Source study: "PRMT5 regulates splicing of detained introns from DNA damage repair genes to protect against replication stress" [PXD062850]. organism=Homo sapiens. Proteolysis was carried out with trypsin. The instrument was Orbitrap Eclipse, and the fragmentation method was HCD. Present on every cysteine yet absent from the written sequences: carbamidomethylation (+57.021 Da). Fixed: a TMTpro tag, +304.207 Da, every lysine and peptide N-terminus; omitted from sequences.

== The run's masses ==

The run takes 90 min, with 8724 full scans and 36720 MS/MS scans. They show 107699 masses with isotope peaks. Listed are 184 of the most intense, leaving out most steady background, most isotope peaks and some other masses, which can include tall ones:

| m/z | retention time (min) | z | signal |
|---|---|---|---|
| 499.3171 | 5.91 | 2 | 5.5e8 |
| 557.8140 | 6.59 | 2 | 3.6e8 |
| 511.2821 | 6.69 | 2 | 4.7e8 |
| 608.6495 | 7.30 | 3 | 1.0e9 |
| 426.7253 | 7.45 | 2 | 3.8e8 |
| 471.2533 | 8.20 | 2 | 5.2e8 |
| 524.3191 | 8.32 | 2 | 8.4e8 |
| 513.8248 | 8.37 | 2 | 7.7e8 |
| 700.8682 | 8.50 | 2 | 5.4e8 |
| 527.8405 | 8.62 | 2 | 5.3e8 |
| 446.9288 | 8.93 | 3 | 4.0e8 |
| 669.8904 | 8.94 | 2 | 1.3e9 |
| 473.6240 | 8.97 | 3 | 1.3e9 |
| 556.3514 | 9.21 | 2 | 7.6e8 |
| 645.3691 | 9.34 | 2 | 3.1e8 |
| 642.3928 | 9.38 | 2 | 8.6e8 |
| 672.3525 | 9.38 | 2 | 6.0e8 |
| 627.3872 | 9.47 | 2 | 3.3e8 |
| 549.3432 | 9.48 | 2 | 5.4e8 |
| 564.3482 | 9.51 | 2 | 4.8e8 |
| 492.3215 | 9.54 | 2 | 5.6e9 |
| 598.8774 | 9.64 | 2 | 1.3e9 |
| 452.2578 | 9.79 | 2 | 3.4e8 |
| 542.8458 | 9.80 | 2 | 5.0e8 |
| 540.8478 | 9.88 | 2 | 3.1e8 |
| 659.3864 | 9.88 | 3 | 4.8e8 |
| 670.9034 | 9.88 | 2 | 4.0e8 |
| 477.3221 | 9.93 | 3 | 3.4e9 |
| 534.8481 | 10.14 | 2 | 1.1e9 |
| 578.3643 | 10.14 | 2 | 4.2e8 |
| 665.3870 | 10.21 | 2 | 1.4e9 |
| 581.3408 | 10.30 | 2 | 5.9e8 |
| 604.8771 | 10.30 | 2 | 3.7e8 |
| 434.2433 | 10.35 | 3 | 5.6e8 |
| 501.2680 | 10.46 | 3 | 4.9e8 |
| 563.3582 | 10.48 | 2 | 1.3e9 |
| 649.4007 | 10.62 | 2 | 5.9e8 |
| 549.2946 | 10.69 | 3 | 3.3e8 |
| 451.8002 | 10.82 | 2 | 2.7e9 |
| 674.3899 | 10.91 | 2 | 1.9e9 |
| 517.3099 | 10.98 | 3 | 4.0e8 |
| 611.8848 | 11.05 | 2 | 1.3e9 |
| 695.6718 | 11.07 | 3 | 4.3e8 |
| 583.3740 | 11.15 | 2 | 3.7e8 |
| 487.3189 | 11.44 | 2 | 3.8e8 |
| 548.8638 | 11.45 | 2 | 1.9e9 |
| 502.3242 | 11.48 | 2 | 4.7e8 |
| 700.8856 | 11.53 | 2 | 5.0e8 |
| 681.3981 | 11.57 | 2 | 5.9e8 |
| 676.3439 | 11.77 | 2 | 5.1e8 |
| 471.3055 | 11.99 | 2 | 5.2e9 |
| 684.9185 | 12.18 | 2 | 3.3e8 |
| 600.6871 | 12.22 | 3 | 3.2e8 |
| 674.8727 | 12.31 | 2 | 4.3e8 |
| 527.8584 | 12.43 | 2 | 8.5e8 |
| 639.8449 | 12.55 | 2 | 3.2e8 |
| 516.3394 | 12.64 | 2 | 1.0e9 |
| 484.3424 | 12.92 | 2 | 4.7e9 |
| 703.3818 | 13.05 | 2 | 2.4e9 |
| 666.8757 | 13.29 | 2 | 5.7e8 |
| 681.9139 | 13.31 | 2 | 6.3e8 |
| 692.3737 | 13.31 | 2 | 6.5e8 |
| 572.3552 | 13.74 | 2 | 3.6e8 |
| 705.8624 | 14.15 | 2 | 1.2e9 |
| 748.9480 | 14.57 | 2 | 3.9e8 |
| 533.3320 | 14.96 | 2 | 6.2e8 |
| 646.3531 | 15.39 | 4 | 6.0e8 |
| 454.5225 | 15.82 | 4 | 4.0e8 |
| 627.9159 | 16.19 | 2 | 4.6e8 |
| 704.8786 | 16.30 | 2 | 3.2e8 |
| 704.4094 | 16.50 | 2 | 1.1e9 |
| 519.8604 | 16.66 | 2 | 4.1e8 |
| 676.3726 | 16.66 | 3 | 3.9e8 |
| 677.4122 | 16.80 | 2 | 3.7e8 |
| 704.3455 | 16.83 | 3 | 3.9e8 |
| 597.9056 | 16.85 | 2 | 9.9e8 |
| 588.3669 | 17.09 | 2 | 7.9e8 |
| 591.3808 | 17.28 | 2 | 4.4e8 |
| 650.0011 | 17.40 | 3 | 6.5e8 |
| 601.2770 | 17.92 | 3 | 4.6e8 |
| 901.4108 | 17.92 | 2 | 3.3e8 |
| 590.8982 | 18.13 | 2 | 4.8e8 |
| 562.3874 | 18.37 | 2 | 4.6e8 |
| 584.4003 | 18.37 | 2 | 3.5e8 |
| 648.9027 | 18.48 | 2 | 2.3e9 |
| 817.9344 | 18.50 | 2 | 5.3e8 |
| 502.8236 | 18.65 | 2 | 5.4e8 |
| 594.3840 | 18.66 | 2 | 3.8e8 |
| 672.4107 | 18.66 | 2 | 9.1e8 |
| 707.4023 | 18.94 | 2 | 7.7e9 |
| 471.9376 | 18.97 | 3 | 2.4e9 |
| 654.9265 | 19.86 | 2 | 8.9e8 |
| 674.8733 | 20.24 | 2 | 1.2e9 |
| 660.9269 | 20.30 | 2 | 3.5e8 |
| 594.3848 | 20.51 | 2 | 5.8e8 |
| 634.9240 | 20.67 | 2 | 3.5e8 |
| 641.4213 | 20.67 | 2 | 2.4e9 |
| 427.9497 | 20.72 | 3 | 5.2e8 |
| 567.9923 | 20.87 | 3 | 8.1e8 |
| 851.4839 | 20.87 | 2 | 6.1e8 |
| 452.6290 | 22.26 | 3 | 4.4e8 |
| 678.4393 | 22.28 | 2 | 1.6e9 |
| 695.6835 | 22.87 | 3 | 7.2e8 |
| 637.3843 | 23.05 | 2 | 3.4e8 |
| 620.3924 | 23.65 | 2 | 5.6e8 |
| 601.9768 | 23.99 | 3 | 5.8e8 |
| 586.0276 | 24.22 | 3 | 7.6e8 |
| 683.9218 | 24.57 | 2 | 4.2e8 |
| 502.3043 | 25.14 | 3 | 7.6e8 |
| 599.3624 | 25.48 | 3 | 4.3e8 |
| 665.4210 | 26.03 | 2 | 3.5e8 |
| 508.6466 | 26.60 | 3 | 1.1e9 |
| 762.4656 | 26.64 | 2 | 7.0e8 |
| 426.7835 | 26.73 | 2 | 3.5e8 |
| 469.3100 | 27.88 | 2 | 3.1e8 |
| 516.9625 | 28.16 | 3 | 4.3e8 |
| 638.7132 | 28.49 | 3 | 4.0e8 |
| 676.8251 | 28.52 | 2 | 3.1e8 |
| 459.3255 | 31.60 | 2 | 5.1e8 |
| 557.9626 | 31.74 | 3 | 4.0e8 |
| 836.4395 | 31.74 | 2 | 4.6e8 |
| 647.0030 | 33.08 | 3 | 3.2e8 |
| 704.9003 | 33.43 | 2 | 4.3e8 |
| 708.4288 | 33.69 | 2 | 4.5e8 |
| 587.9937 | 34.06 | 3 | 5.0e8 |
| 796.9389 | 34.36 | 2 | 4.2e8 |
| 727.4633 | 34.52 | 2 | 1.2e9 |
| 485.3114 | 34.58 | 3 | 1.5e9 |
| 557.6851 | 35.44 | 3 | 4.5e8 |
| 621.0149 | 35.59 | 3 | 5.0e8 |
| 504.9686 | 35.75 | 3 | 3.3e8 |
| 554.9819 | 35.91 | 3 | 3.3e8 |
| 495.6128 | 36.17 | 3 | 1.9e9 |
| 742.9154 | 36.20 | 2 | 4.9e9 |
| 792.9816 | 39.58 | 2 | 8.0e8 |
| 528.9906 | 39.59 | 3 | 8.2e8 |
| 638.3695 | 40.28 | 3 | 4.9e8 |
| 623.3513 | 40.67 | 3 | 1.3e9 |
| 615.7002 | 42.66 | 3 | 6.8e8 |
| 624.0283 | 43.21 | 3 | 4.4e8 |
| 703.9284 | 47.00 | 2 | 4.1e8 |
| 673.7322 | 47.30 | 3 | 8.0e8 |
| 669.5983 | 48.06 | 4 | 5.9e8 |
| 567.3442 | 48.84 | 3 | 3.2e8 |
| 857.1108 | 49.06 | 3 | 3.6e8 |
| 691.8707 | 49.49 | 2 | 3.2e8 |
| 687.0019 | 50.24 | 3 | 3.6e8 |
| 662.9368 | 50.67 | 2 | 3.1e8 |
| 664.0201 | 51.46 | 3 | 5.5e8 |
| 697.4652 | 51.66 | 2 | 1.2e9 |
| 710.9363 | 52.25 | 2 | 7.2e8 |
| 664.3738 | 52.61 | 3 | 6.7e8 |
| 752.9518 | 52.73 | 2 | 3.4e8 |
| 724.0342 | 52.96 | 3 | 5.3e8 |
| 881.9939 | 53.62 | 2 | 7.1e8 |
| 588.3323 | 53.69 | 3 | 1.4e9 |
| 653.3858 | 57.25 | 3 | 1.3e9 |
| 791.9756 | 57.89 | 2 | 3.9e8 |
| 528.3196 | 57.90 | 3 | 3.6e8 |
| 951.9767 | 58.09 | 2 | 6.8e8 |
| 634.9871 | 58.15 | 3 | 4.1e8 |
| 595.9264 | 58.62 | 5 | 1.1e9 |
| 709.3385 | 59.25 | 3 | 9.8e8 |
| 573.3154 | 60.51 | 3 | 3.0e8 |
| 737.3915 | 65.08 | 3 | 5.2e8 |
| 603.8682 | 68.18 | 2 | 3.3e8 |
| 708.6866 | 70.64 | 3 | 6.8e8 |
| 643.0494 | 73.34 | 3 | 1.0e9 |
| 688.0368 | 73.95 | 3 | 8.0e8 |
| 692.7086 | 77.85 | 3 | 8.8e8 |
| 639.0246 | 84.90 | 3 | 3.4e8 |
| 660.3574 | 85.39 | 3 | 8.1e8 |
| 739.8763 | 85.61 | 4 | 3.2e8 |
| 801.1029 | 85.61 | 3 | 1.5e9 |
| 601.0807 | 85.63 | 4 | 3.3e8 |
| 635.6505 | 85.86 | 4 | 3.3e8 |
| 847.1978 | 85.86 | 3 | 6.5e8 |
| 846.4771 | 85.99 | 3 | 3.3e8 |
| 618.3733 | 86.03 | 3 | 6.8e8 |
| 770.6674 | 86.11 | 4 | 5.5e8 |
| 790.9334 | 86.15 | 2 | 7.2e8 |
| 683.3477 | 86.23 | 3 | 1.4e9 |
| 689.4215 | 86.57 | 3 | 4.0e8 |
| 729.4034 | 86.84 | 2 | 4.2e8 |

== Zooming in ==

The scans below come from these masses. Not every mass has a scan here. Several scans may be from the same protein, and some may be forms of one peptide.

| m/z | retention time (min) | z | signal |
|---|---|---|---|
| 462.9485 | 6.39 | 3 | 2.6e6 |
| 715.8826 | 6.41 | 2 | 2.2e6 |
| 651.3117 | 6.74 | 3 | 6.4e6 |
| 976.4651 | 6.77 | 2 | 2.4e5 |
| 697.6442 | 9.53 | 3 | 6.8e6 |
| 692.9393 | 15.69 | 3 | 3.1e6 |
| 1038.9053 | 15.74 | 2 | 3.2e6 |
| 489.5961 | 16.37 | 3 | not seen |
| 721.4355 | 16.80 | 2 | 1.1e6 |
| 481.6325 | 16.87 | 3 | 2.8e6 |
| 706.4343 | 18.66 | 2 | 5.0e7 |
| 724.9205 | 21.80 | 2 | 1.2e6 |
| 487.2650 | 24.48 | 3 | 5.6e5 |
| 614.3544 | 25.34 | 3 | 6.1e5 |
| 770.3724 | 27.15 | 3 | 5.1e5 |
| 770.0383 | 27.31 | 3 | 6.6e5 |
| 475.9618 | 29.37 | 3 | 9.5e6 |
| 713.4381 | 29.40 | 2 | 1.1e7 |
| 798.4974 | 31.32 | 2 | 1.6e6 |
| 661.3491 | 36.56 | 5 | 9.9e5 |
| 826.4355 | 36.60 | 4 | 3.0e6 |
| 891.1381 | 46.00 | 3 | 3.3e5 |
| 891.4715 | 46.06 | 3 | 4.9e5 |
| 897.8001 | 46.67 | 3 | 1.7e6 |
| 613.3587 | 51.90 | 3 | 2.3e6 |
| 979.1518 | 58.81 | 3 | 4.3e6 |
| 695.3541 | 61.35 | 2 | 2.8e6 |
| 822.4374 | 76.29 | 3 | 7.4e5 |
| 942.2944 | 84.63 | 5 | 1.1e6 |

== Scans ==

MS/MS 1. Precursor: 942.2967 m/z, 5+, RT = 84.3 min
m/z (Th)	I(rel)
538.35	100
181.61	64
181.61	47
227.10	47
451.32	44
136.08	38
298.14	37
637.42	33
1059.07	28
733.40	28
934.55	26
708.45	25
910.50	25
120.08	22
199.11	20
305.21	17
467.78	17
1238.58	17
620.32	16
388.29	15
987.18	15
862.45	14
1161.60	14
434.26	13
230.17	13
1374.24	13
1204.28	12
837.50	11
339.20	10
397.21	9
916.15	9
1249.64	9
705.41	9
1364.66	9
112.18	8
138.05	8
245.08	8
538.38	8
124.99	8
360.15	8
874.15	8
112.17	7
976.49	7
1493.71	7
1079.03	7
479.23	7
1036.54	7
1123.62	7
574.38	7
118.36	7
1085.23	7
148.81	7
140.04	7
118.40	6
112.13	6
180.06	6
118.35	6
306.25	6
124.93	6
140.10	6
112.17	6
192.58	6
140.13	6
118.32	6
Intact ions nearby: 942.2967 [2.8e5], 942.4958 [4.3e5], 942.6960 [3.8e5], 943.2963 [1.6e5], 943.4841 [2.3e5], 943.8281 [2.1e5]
Putative peptide: EEGIENFDVYAIKPGHPLQPDFFLDEYPEAVSK with an M+1 precursor (confidence 85%)
From: Hydroxysteroid dehydrogenase-like protein 2 (HSDL2, Q6YN16)
Fragment ions: imm. F (120.08) | imm. Y (136.08) | int(PE-CO) (199.11) | int(PE) (227.10) | int(DE) (245.08) | int(PEA) (298.14) | intact tag (305.21) | int(PLQ) (339.20) | int(PDF) (360.15) | int(PEAV) (397.21) | b1 (434.26) | y1 (451.32) | y6^2+ (467.78) | y2 (538.35) | b3 (620.32) | y3 (637.42) | a4 (705.41) | y4 (708.45) | b4 (733.40) | y5 (837.50) | b5 (862.45) | b19^3+ (916.15) | y6 (934.55) | b6 (976.49) | b13^2+ (1059.07) | b8 (1238.58)

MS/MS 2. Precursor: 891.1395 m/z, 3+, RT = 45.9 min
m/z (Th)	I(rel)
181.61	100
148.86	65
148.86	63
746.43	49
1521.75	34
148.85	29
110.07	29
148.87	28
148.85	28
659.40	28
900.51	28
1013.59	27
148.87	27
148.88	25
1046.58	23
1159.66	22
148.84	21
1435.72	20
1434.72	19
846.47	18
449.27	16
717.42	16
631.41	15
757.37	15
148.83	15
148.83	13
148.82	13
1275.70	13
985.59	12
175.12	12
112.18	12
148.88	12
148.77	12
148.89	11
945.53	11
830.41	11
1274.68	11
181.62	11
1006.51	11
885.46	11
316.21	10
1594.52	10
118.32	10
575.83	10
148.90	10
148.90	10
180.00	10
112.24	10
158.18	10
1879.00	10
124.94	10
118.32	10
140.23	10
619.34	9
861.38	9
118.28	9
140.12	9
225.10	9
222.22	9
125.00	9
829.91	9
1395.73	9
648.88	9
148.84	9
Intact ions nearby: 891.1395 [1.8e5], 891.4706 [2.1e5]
Putative peptide: SGPISPGIHSCDLTVEGLATVTR (confidence 99%)
From: tRNA-specific adenosine deaminase 1 (ADAT1, Q9BUB4)
Fragment ions: imm. H (110.07) | y1 (175.12) | b2 (449.27) | b9^2+ (575.83) | b10^2+ (619.34) | a4 (631.41) | b4 (659.40) | y7 (717.42) | b5 (746.43) | y15^2+ (829.91) | y15^2+ M+1 (830.41) | y8 (846.47) | p-NH3^3+ (885.46) | b7 (900.51) | y9 (945.53) | a8 (985.59) | b8 (1013.59) | y10 (1046.58) | y11 (1159.66) | y12 (1274.68) | y12 M+1 (1275.70) | y13 (1434.72) | y13 M+1 (1435.72) | y14 (1521.75)

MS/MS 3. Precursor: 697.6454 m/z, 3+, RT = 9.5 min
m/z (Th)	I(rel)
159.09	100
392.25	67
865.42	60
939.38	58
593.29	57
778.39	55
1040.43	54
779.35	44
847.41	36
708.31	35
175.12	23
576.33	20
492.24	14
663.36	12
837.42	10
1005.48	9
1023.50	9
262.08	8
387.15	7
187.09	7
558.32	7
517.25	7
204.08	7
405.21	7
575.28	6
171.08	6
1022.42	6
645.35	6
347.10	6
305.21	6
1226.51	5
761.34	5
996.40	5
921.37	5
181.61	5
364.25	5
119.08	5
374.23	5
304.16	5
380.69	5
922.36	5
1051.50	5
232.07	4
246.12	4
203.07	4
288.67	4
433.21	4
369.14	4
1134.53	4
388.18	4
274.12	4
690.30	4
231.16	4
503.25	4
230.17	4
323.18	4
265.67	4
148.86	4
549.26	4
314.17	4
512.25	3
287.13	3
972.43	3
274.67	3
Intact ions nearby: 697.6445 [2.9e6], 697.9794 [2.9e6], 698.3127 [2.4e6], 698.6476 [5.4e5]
Putative peptide: SPSSDSWTCADTSTER (confidence 99%)
From: ADP-ribosylation factor GTPase-activating protein 1 (ARFGAP1, Q8N6T3)
Fragment ions: imm. W (159.09) | y1 (175.12) | int(SD) (203.07) | int(CA-CO) (204.08) | int(CA) (232.07) | int(SW-CO) (246.12) | int(TC) (262.08) | int(SW) (274.12) | y2-NH3 (287.13) | y2 (304.16) | intact tag (305.21) | int(CAD) (347.10) | a1 (364.25) | int(PSSD) (387.15) | y3-NH3 (388.18) | b1 (392.25) | y3 (405.21) | y4 (492.24) | b3-H2O (558.32) | y5-H2O (575.28) | b3 (576.33) | y5 (593.29) | b4-H2O (645.35) | b4 (663.36) | y6-H2O (690.30) | y6 (708.31) | y7-H2O (761.34) | b5 (778.39) | y7 (779.35) | a6 (837.42) | b6-H2O (847.41) | b6 (865.42) | y8-H2O (921.37) | y8-NH3 (922.36) | y8 (939.38) | y9-H2O (1022.42) | a7 (1023.50) | y9 (1040.43) | b7 (1051.50) | b8-H2O (1134.53) | y10 (1226.51)

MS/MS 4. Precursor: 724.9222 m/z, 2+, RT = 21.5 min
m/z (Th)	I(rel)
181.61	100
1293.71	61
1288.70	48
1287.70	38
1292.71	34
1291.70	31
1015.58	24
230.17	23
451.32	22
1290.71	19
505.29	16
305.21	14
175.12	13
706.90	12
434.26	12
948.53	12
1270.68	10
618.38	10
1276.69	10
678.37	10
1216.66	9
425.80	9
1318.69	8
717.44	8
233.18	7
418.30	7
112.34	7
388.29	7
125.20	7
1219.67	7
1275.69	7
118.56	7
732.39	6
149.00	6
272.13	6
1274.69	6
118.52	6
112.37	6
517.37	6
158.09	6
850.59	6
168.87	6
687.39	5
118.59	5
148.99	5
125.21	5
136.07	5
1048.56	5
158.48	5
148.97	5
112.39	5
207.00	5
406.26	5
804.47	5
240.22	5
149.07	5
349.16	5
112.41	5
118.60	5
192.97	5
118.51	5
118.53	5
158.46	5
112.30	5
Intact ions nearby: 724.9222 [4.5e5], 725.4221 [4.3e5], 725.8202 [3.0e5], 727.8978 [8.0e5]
Putative peptide: EALVSSGVLNR (confidence 99%)
From: Intraflagellar transport protein 52 homolog (IFT52, Q9Y366)
Fragment ions: y1-NH3 (158.09) | y1 (175.12) | y2-NH3 (272.13) | intact tag (305.21) | a1 (406.26) | b1 (434.26) | b2 (505.29) | b3 (618.38) | b4 (717.44) | y7 (732.39) | b5 (804.47) | b7 (948.53) | y10 (1015.58)

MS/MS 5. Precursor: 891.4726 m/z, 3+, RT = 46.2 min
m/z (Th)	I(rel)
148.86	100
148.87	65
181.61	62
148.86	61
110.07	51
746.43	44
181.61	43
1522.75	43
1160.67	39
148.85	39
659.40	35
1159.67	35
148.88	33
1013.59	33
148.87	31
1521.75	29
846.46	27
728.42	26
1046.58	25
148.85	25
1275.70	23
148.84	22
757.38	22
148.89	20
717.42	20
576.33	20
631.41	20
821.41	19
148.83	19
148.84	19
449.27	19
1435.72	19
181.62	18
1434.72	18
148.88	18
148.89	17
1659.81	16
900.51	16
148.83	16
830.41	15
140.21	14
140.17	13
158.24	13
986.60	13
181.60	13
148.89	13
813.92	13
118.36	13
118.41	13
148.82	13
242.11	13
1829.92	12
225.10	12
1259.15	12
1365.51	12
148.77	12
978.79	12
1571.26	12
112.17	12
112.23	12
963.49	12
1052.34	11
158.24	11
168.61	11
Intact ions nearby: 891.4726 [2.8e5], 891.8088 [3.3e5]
Putative peptide: SGPISPGIHSCDLTVEGLATVTR with an M+1 precursor (confidence 99%)
From: tRNA-specific adenosine deaminase 1 (ADAT1, Q9BUB4)
Fragment ions: imm. H (110.07) | int(SPG) (242.11) | b2 (449.27) | a4 (631.41) | b4 (659.40) | y7 (717.42) | b5-H2O (728.42) | b5 (746.43) | y8 (846.46) | b7 (900.51) | y18^2+ (963.49) | b8 (1013.59) | y10 (1046.58) | y11 (1159.67) | y11 M+1 (1160.67) | y13 (1434.72) | y13 M+1 (1435.72) | y14 (1521.75) | y14 M+1 (1522.75)

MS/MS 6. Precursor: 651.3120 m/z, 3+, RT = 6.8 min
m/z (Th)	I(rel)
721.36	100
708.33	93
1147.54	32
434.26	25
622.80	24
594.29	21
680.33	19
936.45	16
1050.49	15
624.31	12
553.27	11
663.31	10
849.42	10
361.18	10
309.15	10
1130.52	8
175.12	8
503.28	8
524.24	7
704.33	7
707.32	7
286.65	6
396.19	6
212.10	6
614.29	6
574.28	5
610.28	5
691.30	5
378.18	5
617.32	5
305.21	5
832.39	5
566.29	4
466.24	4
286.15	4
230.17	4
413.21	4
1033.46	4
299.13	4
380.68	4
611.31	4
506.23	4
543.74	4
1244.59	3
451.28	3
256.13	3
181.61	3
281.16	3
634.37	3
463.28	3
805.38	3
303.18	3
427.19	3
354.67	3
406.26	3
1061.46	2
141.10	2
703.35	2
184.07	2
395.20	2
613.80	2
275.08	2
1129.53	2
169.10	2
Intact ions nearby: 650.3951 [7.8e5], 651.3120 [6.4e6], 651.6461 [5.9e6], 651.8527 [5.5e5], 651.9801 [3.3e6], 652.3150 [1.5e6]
Putative peptide: ECNPPNSQPASYQR (confidence 99%)
From: Peptidyl-prolyl cis-trans isomerase G (PPIG, Q13427)
Fragment ions: int(PA-CO) (141.10) | int(PA) (169.10) | y1 (175.12) | int(NP) (212.10) | int(PAS) (256.13) | int(CN) (275.08) | y2-NH3 (286.15) | int(PNS) (299.13) | y2 (303.18) | intact tag (305.21) | int(NPP) (309.15) | y6^2+ (361.18) | int(PPNS) (396.19) | a1 (406.26) | int(PNSQ) (427.19) | b1 (434.26) | y3 (466.24) | int(PPNSQ) (524.24) | y4 (553.27) | a2 (566.29) | y10^2+ (574.28) | b2 (594.29) | y11-H2O^2+ (613.80) | y11-NH3^2+ (614.29) | y11^2+ (622.80) | y5 (624.31) | a3 (680.33) | b3-NH3 (691.30) | y6-H2O (703.35) | y6-NH3 (704.33) | b3 (708.33) | y6 (721.36) | b4 (805.38) | y7-NH3 (832.39) | y7 (849.42) | y8 (936.45) | y9-NH3 (1033.46) | y9 (1050.49) | y10-H2O (1129.53) | y10-NH3 (1130.52) | y10 (1147.54) | y11 (1244.59)

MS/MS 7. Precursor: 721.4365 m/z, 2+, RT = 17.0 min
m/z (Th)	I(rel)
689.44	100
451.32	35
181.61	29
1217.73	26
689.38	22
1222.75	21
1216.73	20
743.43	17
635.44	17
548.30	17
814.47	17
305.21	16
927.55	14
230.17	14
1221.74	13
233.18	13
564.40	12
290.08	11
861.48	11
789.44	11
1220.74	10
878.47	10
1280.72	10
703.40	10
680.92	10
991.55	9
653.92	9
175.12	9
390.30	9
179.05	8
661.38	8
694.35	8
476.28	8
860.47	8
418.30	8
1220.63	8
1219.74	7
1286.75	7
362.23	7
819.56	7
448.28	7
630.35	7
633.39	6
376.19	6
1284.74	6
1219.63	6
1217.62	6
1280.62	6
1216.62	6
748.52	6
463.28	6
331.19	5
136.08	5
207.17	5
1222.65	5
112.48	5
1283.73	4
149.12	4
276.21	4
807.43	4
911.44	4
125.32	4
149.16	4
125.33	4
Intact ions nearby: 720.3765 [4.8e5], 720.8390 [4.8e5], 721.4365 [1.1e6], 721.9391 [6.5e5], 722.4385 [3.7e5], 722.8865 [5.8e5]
Putative peptide: GNM(ox)ALAIK (confidence 99%)
From: Hydroxysteroid dehydrogenase-like protein 2 (HSDL2, Q6YN16)
Fragment ions: intact tag (305.21) | b1 (362.23) | a2 (448.28) | y1 (451.32) | b2 (476.28) | y2 (564.40) | b4-CH4SO (630.35) | y3 (635.44) | p-CH4SO^2+ (689.44) | b4 (694.35) | b5-CH4SO (743.43) | y4 (748.52) | b5 (807.43) | b6-CH4SO (814.47) | y5 (819.56) | b6 (878.47) | b7-CH4SO (927.55) | b7 (991.55)

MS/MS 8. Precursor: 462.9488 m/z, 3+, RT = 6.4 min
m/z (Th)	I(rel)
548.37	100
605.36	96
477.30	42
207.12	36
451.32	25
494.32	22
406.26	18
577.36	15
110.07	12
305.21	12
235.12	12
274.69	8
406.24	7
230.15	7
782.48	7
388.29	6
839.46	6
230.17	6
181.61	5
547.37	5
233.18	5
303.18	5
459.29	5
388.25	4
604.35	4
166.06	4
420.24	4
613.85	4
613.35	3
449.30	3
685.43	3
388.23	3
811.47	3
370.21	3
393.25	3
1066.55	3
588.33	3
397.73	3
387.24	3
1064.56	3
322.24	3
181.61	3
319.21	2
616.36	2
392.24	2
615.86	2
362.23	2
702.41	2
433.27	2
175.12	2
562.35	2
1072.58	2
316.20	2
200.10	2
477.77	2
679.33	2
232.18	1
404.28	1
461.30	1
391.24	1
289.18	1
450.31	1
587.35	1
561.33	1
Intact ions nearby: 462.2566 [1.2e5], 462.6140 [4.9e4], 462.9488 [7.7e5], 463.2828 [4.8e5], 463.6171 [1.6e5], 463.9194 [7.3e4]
Putative peptide: TAQPHPK (confidence 99%)
From: Hydroxysteroid dehydrogenase-like protein 2 (HSDL2, Q6YN16)
Fragment ions: imm. H (110.07) | int(AQ) (200.10) | int(PH-CO) (207.12) | int(PH) (235.12) | y2^2+ (274.69) | intact tag (305.21) | b1 (406.26) | b5^2+ (420.24) | a2 (449.30) | y1 (451.32) | b2-H2O (459.29) | b2 (477.30) | y2 (548.37) | a3 (577.36) | b3-H2O (587.35) | b3-NH3 (588.33) | b3 (605.36) | y3 (685.43) | b4 (702.41) | y4 (782.48) | a5 (811.47) | b5 (839.46)

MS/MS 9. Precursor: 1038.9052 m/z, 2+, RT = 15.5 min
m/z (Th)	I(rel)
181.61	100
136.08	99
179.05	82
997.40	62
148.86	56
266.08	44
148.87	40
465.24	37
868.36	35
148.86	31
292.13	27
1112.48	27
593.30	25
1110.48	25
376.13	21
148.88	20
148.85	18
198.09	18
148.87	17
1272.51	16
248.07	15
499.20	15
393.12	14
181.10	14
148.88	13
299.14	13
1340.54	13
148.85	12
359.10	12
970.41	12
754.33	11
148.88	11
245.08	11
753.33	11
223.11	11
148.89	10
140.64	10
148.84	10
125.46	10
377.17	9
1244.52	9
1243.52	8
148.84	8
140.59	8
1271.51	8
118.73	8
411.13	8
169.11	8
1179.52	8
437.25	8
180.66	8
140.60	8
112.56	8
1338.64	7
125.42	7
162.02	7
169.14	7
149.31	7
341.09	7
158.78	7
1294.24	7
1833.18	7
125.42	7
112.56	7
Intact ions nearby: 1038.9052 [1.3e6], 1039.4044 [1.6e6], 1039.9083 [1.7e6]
Putative peptide: CQCDELCSYYQSC (confidence 99%)
From: Vitronectin (VTN, P04004)
Fragment ions: imm. Y (136.08) | y1 (179.05) | y2-H2O (248.07) | y2 (266.08) | y3-H2O (376.13) | int(CSY-H2O) (393.12) | int(CSY) (411.13) | a1 (437.25) | b1 (465.24) | b2 (593.30) | b3 (753.33) | b4 (868.36) | b5 (997.40) | b6 (1110.48)

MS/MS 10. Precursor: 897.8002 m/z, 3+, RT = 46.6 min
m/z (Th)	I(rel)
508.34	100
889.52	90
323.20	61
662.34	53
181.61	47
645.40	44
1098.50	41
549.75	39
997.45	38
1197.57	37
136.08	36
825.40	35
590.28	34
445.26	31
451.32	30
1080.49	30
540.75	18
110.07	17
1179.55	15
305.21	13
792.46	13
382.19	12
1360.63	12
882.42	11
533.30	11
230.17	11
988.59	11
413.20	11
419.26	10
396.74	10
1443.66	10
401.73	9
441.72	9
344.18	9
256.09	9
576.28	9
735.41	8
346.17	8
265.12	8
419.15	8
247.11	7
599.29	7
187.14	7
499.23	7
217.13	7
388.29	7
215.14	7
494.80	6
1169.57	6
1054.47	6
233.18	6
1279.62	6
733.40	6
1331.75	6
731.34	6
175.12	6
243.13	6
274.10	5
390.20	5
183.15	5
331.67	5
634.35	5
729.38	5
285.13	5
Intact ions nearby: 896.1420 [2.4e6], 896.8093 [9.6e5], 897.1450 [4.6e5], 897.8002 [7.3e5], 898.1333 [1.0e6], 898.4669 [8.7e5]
Putative peptide: NNEYGDTVYTIEVPFHGK (confidence 99%)
From: StAR-related lipid transfer protein 3 (STARD3, Q14849)
Fragment ions: imm. H (110.07) | imm. Y (136.08) | int(TI-CO) (187.14) | int(TI) (215.14) | int(IE) (243.13) | int(YT-H2O) (247.11) | int(GDT-H2O) (256.09) | int(YT) (265.12) | int(GDT) (274.10) | int(FH) (285.13) | intact tag (305.21) | y3^2+ (323.20) | int(TIE) (344.18) | int(PFH) (382.19) | y4^2+ (396.74) | b1 (419.26) | y5^2+ (445.26) | y1 (451.32) | y6^2+ (494.80) | y2 (508.34) | b2 (533.30) | a3 (634.35) | y3 (645.40) | b3 (662.34) | y4 (792.46) | b4 (825.40) | b5 (882.42) | y5 (889.52) | y6 (988.59) | b6 (997.45) | b7-H2O (1080.49) | b7 (1098.50) | a8 (1169.57) | b8-H2O (1179.55) | b8 (1197.57) | y9 (1331.75) | b9 (1360.63) | b10-H2O (1443.66)

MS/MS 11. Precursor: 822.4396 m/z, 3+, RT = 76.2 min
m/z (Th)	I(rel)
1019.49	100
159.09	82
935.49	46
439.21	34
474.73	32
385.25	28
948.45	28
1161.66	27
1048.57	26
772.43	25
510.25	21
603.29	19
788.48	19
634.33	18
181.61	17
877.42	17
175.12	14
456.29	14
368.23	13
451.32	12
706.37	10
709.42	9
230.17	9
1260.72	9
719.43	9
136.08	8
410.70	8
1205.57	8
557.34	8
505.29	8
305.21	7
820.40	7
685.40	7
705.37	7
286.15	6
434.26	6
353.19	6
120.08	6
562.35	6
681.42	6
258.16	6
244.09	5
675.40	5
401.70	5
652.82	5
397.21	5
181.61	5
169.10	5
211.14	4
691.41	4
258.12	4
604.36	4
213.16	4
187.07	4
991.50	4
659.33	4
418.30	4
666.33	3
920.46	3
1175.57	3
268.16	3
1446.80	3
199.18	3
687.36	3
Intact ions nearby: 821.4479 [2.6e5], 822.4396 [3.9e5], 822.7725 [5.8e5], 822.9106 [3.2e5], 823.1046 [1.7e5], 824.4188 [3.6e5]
Putative peptide: EAEADGAAWVLLYSQTAPLR (confidence 99%)
From: Programmed cell death protein 7 (PDCD7, Q8N8D1)
Fragment ions: imm. Y (136.08) | imm. W (159.09) | int(AP) (169.10) | y1 (175.12) | int(AD) (187.07) | int(PL) (211.14) | int(VL) (213.16) | int(ADG) (244.09) | int(AW) (258.12) | int(WV-CO) (258.16) | int(WV) (286.15) | intact tag (305.21) | y3-NH3 (368.23) | y3 (385.25) | b1 (434.26) | y4 (456.29) | b2 (505.29) | y5 (557.34) | b3 (634.33) | y6 (685.40) | b4-H2O (687.36) | b4 (705.37) | y7 (772.43) | b5 (820.40) | b6 (877.42) | a7 (920.46) | y8 (935.49) | b7 (948.45) | a8 (991.50) | b8 (1019.49) | y9 (1048.57) | y10 (1161.66) | b9 (1205.57) | y11 (1260.72) | y12 (1446.80)

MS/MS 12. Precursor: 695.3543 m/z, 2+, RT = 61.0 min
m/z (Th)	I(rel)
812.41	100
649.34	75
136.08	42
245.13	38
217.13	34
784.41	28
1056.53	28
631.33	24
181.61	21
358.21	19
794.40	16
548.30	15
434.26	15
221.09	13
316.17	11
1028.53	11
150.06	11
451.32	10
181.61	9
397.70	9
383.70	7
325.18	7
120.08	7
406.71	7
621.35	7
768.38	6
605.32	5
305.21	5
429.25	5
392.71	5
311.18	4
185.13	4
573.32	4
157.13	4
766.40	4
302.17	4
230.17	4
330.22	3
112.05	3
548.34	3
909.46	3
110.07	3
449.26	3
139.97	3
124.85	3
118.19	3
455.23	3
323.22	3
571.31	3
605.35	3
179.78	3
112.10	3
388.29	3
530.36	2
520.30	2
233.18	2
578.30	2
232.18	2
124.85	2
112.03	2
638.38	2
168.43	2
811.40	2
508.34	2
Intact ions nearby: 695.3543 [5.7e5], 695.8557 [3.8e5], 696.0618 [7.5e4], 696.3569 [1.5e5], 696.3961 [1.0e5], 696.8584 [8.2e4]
Putative peptide: ENTYPFLAM (confidence 99%)
From: FAS-associated factor 2 (FAF2, Q96CS3)
Fragment ions: imm. F (120.08) | imm. Y (136.08) | y1 (150.06) | int(LA-CO) (157.13) | int(LA) (185.13) | int(PF-CO) (217.13) | y2 (221.09) | int(PF) (245.13) | intact tag (305.21) | int(PFL) (358.21) | int(PFLA) (429.25) | b1 (434.26) | a2 (520.30) | b2 (548.30) | y5 (578.30) | a3 (621.35) | b3-H2O (631.33) | b3 (649.34) | a4 (784.41) | b4-H2O (794.40) | b4 (812.41) | b5 (909.46) | a6 (1028.53) | b6 (1056.53)

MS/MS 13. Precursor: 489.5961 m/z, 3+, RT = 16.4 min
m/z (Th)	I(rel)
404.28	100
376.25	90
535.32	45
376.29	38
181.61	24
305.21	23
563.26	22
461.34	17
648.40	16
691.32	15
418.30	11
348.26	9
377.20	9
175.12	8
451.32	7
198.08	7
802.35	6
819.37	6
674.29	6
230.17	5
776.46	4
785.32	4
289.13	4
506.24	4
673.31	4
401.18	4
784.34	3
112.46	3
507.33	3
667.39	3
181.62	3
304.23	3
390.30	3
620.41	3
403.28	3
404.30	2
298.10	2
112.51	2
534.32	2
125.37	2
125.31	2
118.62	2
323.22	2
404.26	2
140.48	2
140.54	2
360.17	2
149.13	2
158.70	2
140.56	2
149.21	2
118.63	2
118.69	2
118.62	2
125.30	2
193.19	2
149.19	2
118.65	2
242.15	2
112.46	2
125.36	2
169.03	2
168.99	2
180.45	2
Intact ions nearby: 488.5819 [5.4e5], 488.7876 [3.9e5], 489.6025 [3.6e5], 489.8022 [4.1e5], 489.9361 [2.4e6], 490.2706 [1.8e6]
Putative peptide: VMLQQGEAMR (confidence 99%)
From: RanBP-type and C3HC4-type zinc finger-containing protein 1 (RBCK1, Q9BYM8)
Fragment ions: y1 (175.12) | int(LQ) (242.15) | y2-NH3 (289.13) | intact tag (305.21) | y3-NH3 (360.17) | a1 (376.29) | y3 (377.20) | y7-H2O^2+ (401.18) | b1 (404.28) | y4 (506.24) | a2 (507.33) | b2 (535.32) | y5 (563.26) | a3 (620.41) | b3 (648.40) | y6-H2O (673.31) | y6-NH3 (674.29) | y6 (691.32) | b4 (776.46) | y7-NH3 (802.35) | y7 (819.37)

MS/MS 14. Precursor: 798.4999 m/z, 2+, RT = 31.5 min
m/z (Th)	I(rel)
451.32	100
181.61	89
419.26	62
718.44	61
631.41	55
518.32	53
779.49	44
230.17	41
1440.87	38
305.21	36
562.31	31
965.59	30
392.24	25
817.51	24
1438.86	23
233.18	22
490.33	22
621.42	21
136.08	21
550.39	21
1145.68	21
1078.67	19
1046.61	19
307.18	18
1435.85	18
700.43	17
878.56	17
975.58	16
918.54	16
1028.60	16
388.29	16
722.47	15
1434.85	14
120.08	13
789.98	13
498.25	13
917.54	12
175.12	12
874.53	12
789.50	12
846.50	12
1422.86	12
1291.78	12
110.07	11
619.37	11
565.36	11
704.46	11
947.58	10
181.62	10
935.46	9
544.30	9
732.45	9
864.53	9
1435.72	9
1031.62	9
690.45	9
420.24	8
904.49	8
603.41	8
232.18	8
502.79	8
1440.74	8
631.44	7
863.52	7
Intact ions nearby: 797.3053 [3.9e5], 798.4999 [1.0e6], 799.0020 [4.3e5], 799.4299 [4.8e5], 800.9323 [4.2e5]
Putative peptide: NVLSVGTAVK (confidence 99%)
From: Protein NPAT (NPAT, Q14207)
Fragment ions: intact tag (305.21) | b1 (419.26) | y1 (451.32) | a2 (490.33) | b2 (518.32) | y2 (550.39) | a3 (603.41) | y3 (621.42) | b3 (631.41) | a4 (690.45) | b4-H2O (700.43) | y4-H2O (704.46) | b4 (718.44) | y4 (722.47) | y5 (779.49) | b5 (817.51) | b6 (874.53) | y6 (878.56) | y7-H2O (947.58) | y7 (965.59) | b7 (975.58) | b8-H2O (1028.60) | b8 (1046.61) | y8 (1078.67) | b9 (1145.68)

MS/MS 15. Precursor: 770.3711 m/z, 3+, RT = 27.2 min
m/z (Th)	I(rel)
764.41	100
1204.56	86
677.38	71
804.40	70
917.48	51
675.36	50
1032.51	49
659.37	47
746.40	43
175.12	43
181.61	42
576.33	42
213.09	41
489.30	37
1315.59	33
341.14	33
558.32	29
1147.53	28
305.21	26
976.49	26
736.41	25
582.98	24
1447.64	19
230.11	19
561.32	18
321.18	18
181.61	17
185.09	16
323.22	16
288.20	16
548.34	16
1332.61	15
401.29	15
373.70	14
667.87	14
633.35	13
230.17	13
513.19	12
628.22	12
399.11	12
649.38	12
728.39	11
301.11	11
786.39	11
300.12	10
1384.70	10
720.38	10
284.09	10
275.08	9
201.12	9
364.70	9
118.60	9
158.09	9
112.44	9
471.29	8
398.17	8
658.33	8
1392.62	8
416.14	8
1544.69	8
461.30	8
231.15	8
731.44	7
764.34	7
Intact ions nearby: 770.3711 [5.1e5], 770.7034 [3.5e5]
Putative peptide: PSSTSPDQGDDLENCILR with an M+1 precursor (confidence 99%)
From: Thiosulfate sulfurtransferase/rhodanese-like domain-containing protein 2 (TSTD2, Q5T7W7)
Fragment ions: y1-NH3 (158.09) | y1 (175.12) | int(SP) (185.09) | int(PD) (213.09) | int(NC) (275.08) | y2 (288.20) | int(SPD) (300.12) | int(DQG) (301.11) | intact tag (305.21) | int(PDQ) (341.14) | int(PDQG) (398.17) | y3 (401.29) | int(DQGD) (416.14) | a2 (461.30) | b2-H2O (471.29) | b2 (489.30) | int(PDQGD) (513.19) | a3 (548.34) | b3-H2O (558.32) | y4 (561.32) | b3 (576.33) | int(PDQGDD) (628.22) | a4 (649.38) | y5-NH3 (658.33) | b4-H2O (659.37) | y5 (675.36) | b4 (677.38) | a5 (736.41) | b5-H2O (746.40) | y13-NH3^2+ (764.34) | b5 (764.41) | y6-H2O (786.39) | y6 (804.40) | y7 (917.48) | b7 (976.49) | y8 (1032.51) | y9 (1147.53) | y10 (1204.56) | y11-NH3 (1315.59) | y11 (1332.61) | y12 (1447.64) | y13 (1544.69)

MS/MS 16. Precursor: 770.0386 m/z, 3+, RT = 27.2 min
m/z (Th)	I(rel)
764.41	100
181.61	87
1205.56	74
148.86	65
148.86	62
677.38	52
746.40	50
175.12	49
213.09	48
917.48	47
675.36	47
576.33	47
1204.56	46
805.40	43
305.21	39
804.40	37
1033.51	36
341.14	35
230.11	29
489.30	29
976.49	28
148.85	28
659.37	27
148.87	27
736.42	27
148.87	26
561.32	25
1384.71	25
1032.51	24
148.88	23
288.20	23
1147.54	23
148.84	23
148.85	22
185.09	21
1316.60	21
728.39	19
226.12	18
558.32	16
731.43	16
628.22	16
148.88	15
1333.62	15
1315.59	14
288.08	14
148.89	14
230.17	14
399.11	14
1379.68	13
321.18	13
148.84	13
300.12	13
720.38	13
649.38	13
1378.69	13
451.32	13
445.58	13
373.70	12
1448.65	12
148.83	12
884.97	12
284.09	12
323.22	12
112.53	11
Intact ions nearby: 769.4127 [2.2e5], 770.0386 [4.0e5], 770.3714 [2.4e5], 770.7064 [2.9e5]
Putative peptide: PSSTSPDQGDDLENCILR (confidence 99%)
From: Thiosulfate sulfurtransferase/rhodanese-like domain-containing protein 2 (TSTD2, Q5T7W7)
Fragment ions: y1 (175.12) | int(GDD) (288.08) | y2 (288.20) | int(SPD) (300.12) | intact tag (305.21) | int(PDQ) (341.14) | b2 (489.30) | b3-H2O (558.32) | y4 (561.32) | b3 (576.33) | int(PDQGDD) (628.22) | a4 (649.38) | b4-H2O (659.37) | y5 (675.36) | b4 (677.38) | a5 (736.42) | b5-H2O (746.40) | b5 (764.41) | y6 (804.40) | y7 (917.48) | b7 (976.49) | y8 (1032.51) | y9 (1147.54) | y10 (1204.56) | y11-NH3 (1315.59) | y11-NH3 M+1 (1316.60)

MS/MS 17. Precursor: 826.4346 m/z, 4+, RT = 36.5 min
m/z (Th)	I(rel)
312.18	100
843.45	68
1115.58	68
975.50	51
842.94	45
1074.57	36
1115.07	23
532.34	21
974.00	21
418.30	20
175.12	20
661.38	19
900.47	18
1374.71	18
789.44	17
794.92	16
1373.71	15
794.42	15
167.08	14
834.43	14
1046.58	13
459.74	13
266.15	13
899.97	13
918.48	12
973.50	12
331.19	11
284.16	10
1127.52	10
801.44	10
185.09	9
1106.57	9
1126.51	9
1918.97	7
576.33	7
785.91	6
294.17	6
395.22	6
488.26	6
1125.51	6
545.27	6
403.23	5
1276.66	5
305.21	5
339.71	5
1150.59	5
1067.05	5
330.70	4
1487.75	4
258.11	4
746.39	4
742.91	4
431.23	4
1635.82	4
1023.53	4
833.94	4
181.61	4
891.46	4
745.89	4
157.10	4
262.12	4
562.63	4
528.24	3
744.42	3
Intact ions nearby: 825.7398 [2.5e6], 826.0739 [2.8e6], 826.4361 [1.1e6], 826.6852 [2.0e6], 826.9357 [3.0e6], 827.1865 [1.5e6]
Putative peptide: LNEQEGVPSVFNPPPSRPLQVNTADHR (confidence 99%)
From: FAS-associated factor 2 (FAF2, Q96CS3)
Fragment ions: int(GV) (157.10) | int(PS-H2O) (167.08) | y1 (175.12) | int(PS) (185.09) | int(EQ) (258.11) | int(FN) (262.12) | int(VPS-H2O) (266.15) | int(VPS) (284.16) | y2-H2O (294.17) | intact tag (305.21) | y2 (312.18) | b1 (418.30) | int(PSVF) (431.23) | b2 (532.34) | int(PSVFN) (545.27) | b3 (661.38) | y13^2+ (745.89) | y13^2+ M+1 (746.39) | y14-NH3^2+ (785.91) | b4 (789.44) | y14^2+ (794.42) | y14^2+ M+1 (794.92) | y15-H2O^2+ (833.94) | y15-NH3^2+ (834.43) | y15^2+ (842.94) | y15^2+ M+1 (843.45) | y16-NH3^2+ (891.46) | y16^2+ (899.97) | b5-H2O (900.47) | b5 (918.48) | y17^2+ (973.50) | y17^2+ M+1 (974.00) | b6 (975.50) | a7 (1046.58) | b7 (1074.57) | y20-NH3^2+ (1106.57) | y20^2+ (1115.07) | y10 (1150.59) | b11-NH3 (1487.75)

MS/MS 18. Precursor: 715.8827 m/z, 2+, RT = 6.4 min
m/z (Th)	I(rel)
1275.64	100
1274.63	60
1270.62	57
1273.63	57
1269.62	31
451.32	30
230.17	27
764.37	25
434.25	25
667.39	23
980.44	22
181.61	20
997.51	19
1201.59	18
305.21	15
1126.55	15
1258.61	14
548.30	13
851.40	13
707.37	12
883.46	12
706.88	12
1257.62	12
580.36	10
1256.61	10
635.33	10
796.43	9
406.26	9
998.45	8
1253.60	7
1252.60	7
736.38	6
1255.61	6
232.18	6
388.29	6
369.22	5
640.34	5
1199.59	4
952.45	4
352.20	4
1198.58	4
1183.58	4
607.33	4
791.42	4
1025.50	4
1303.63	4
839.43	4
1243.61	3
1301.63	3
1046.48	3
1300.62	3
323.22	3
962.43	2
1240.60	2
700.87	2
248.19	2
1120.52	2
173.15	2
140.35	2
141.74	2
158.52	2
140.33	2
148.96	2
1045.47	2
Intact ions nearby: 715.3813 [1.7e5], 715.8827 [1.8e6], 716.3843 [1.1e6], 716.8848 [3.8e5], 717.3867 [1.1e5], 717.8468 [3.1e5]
Putative peptide: ENSESEK (confidence 99%)
From: Peptidyl-prolyl cis-trans isomerase G (PPIG, Q13427)
Fragment ions: intact tag (305.21) | a1 (406.26) | b1 (434.25) | y1 (451.32) | b2 (548.30) | y2 (580.36) | a3 (607.33) | b3 (635.33) | y3 (667.39) | p-H2O^2+ (706.88) | p-NH3^2+ (707.37) | a4 (736.38) | b4 (764.37) | y4 (796.43) | b5 (851.40) | y5 (883.46) | a6 (952.45) | b6-H2O (962.43) | b6 (980.44) | y6 (997.51)

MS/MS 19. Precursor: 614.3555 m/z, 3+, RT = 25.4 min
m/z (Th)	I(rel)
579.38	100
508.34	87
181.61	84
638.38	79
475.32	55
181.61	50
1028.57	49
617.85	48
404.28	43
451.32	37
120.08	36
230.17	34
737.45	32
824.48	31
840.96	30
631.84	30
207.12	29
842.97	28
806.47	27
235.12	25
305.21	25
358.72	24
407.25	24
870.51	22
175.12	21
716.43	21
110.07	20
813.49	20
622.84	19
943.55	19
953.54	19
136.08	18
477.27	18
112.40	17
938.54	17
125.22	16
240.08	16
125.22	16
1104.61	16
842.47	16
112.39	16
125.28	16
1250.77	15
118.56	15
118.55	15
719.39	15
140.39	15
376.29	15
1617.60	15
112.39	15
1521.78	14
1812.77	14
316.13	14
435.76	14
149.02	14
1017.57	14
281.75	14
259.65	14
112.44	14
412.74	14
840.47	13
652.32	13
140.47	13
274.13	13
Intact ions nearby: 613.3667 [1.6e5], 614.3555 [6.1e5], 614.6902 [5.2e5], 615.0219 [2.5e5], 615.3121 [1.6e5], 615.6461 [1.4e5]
Putative peptide: VAYVSFGPHAGK (confidence 99%)
From: Large ribosomal subunit protein eL14 (RPL14, P50914)
Fragment ions: imm. H (110.07) | imm. F (120.08) | imm. Y (136.08) | int(PH-CO) (207.12) | int(PH) (235.12) | intact tag (305.21) | y4^2+ (358.72) | a1 (376.29) | b1 (404.28) | y5^2+ (407.25) | y6^2+ (435.76) | y1 (451.32) | b2 (475.32) | y2 (508.34) | y3 (579.38) | b9-H2O^2+ (622.84) | b9^2+ (631.84) | b3 (638.38) | y4 (716.43) | y11^2+ (719.39) | b4 (737.45) | b5-H2O (806.47) | y5 (813.49) | b5 (824.48) | y6 (870.51) | b6-H2O (953.54) | y7 (1017.57) | b7 (1028.57) | y8 (1104.61)

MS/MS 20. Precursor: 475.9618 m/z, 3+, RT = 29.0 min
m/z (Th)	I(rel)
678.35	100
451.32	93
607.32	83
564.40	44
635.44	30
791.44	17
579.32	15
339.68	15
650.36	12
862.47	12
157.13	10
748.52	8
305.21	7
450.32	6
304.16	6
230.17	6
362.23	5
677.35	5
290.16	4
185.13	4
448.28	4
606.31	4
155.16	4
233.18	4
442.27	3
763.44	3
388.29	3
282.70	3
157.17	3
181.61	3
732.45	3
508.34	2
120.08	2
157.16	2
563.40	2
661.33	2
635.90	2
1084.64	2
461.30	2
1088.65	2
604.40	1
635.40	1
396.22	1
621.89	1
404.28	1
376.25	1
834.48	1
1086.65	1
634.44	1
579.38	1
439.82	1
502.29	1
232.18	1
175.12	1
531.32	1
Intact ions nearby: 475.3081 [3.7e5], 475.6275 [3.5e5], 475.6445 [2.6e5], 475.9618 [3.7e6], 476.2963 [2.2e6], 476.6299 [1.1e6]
Against scan 7, the neutral mass is about 15.99 Da lighter. The peaks in common include that scan's b1, y1, y2, y3 and y4. Shifted by that mass: that scan's b4 to 678.35, b5 to 791.44, b6 to 862.47.
Putative peptide: GNMALAIK (confidence 99%)
From: Hydroxysteroid dehydrogenase-like protein 2 (HSDL2, Q6YN16)
Fragment ions: int(AL-CO) (157.13) | int(AL) (185.13) | y2^2+ (282.70) | intact tag (305.21) | b1 (362.23) | a2 (448.28) | y1 (451.32) | y2 (564.40) | a3 (579.32) | b3 (607.32) | y3 (635.44) | a4 (650.36) | b4-NH3 (661.33) | b4 (678.35) | y4 (748.52) | a5 (763.44) | b5 (791.44) | a6 (834.48) | b6 (862.47)

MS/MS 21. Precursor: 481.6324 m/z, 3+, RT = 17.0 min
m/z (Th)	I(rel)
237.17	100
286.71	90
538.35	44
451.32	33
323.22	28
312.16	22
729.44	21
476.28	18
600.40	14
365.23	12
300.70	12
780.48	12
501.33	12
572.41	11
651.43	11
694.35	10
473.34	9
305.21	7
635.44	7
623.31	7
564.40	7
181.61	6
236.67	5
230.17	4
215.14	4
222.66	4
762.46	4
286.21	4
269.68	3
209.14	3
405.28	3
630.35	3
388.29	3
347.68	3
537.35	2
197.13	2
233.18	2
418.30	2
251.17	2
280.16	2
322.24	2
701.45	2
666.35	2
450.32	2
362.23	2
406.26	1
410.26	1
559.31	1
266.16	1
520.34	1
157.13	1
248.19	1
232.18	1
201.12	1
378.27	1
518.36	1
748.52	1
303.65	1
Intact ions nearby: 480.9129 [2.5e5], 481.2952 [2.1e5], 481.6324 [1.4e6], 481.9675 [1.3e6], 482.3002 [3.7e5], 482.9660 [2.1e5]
Putative peptide: GNM(ox)ALAIK with an M+1 precursor (confidence 85%)
From: Hydroxysteroid dehydrogenase-like protein 2 (HSDL2, Q6YN16)
Fragment ions: intact tag (305.21) | b1 (362.23) | y1 (451.32) | b2 (476.28) | b3-CH4SO (559.31) | y2 (564.40) | b3 (623.31) | b4-CH4SO (630.35) | y3 (635.44) | a4 (666.35) | b4 (694.35) | y4 (748.52)

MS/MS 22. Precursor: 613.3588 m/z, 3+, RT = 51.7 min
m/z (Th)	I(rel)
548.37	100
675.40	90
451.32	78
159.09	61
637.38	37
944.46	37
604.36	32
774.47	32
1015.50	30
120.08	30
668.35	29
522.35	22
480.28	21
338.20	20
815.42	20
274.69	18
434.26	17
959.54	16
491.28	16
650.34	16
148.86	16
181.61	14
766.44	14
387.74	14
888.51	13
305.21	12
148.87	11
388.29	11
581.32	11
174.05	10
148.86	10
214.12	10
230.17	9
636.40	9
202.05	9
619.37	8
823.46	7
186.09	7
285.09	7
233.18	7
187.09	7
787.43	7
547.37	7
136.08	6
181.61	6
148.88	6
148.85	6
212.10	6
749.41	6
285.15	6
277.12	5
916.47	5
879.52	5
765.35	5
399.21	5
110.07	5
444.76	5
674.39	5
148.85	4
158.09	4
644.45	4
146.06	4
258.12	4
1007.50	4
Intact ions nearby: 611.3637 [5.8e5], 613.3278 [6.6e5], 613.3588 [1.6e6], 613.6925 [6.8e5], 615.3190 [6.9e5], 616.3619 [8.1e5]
Putative peptide: GEIAVNALW(diox)PK (confidence 90%)
From: Hydroxysteroid dehydrogenase-like protein 2 (HSDL2, Q6YN16)
Fragment ions: int(NA-CO) (158.09) | imm. W (159.09) | int(NA) (186.09) | int(VN) (214.12) | y2^2+ (274.69) | int(AVN) (285.15) | intact tag (305.21) | y1 (451.32) | b2 (491.28) | y2 (548.37) | b3 (604.36) | y9^2+ (674.39) | b4 (675.40) | y3-NH3 (749.41) | y3 (766.44) | b5 (774.47) | y4 (879.52) | b6 (888.51) | b7 (959.54)

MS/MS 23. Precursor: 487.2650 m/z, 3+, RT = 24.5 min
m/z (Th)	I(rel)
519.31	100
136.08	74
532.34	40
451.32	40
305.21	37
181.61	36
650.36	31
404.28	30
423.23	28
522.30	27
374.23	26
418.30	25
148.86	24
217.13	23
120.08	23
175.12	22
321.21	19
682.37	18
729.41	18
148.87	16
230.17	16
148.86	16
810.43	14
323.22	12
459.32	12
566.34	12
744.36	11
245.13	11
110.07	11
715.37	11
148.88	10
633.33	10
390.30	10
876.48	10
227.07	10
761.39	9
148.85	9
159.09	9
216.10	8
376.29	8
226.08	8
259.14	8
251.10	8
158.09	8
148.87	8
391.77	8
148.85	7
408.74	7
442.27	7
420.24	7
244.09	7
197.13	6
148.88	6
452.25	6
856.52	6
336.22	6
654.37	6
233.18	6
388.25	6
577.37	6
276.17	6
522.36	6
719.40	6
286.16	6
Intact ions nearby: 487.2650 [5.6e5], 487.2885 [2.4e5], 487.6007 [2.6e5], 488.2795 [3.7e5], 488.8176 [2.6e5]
Putative peptide: VDYQQVFTR (confidence 99%)
From: U7 snRNA-associated Sm-like protein LSm11 (LSM11, P83369)
Fragment ions: imm. F (120.08) | imm. Y (136.08) | y1-NH3 (158.09) | y1 (175.12) | y2-NH3 (259.14) | y2 (276.17) | intact tag (305.21) | a1 (376.29) | b1 (404.28) | y3 (423.23) | b2 (519.31) | y4 (522.30) | y5-NH3 (633.33) | y5 (650.36) | a3 (654.37) | b3 (682.37) | y6-NH3 (761.39) | b4 (810.43)

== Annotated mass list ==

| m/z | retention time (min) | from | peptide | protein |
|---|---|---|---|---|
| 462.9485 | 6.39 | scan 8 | TAQPHPK | HSDL2 |
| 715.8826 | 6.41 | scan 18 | ENSESEK | PPIG |
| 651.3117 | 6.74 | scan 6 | ECNPPNSQPASYQR | PPIG |
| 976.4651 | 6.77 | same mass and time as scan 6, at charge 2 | ECNPPNSQPASYQR | PPIG |
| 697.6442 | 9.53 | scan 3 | SPSSDSWTCADTSTER | ARFGAP1 |
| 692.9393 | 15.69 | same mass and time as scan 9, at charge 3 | CQCDELCSYYQSC | VTN |
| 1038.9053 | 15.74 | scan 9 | CQCDELCSYYQSC | VTN |
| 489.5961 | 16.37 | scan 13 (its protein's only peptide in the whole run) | VMLQQGEAMR | RBCK1 (rests on one peptide) |
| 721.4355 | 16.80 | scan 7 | GNM(ox)ALAIK | HSDL2 |
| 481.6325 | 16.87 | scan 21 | GNM(ox)ALAIK with an M+1 precursor | HSDL2 |
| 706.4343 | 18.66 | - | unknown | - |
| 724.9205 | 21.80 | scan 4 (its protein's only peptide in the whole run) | EALVSSGVLNR | IFT52 (rests on one peptide) |
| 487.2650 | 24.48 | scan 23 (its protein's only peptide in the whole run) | VDYQQVFTR | LSM11 (rests on one peptide) |
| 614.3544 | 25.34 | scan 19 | VAYVSFGPHAGK | RPL14 |
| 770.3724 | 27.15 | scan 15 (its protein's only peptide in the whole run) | PSSTSPDQGDDLENCILR with an M+1 precursor | TSTD2 (rests on one peptide) |
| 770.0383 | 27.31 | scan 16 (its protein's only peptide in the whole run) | PSSTSPDQGDDLENCILR | TSTD2 (rests on one peptide) |
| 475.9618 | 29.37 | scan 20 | GNMALAIK | HSDL2 |
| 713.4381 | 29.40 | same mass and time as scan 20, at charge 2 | GNMALAIK | HSDL2 |
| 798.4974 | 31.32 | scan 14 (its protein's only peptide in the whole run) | NVLSVGTAVK | NPAT (rests on one peptide) |
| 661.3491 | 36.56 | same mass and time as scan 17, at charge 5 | LNEQEGVPSVFNPPPSRPLQVNTADHR | FAF2 |
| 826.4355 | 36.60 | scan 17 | LNEQEGVPSVFNPPPSRPLQVNTADHR | FAF2 |
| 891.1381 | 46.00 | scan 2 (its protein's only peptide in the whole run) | SGPISPGIHSCDLTVEGLATVTR | ADAT1 (rests on one peptide) |
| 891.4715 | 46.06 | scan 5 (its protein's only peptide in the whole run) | SGPISPGIHSCDLTVEGLATVTR with an M+1 precursor | ADAT1 (rests on one peptide) |
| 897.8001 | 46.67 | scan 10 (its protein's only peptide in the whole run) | NNEYGDTVYTIEVPFHGK | STARD3 (rests on one peptide) |
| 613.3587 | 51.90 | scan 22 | GEIAVNALW(diox)PK | HSDL2 |
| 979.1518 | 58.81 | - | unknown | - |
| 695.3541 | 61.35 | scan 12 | ENTYPFLAM | FAF2 |
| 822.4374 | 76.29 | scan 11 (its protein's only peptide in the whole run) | EAEADGAAWVLLYSQTAPLR | PDCD7 (rests on one peptide) |
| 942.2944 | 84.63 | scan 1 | EEGIENFDVYAIKPGHPLQPDFFLDEYPEAVSK with an M+1 precursor | HSDL2 |

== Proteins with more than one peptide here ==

- Scans 1, 7, 8, 20, 21 and 22: 4 peptides of Hydroxysteroid dehydrogenase-like protein 2 (HSDL2, Q6YN16). These scans cover residues 43-49, 188-198, 251-283 and 399-406 of its 418 residues.
- Scans 6 and 18: 2 peptides of Peptidyl-prolyl cis-trans isomerase G (PPIG, Q13427). These scans cover residues 309-322 and 656-662 of its 754 residues.
- Scans 12 and 17: 2 peptides of FAS-associated factor 2 (FAF2, Q96CS3). These scans cover residues 51-77 and 227-235 of its 445 residues.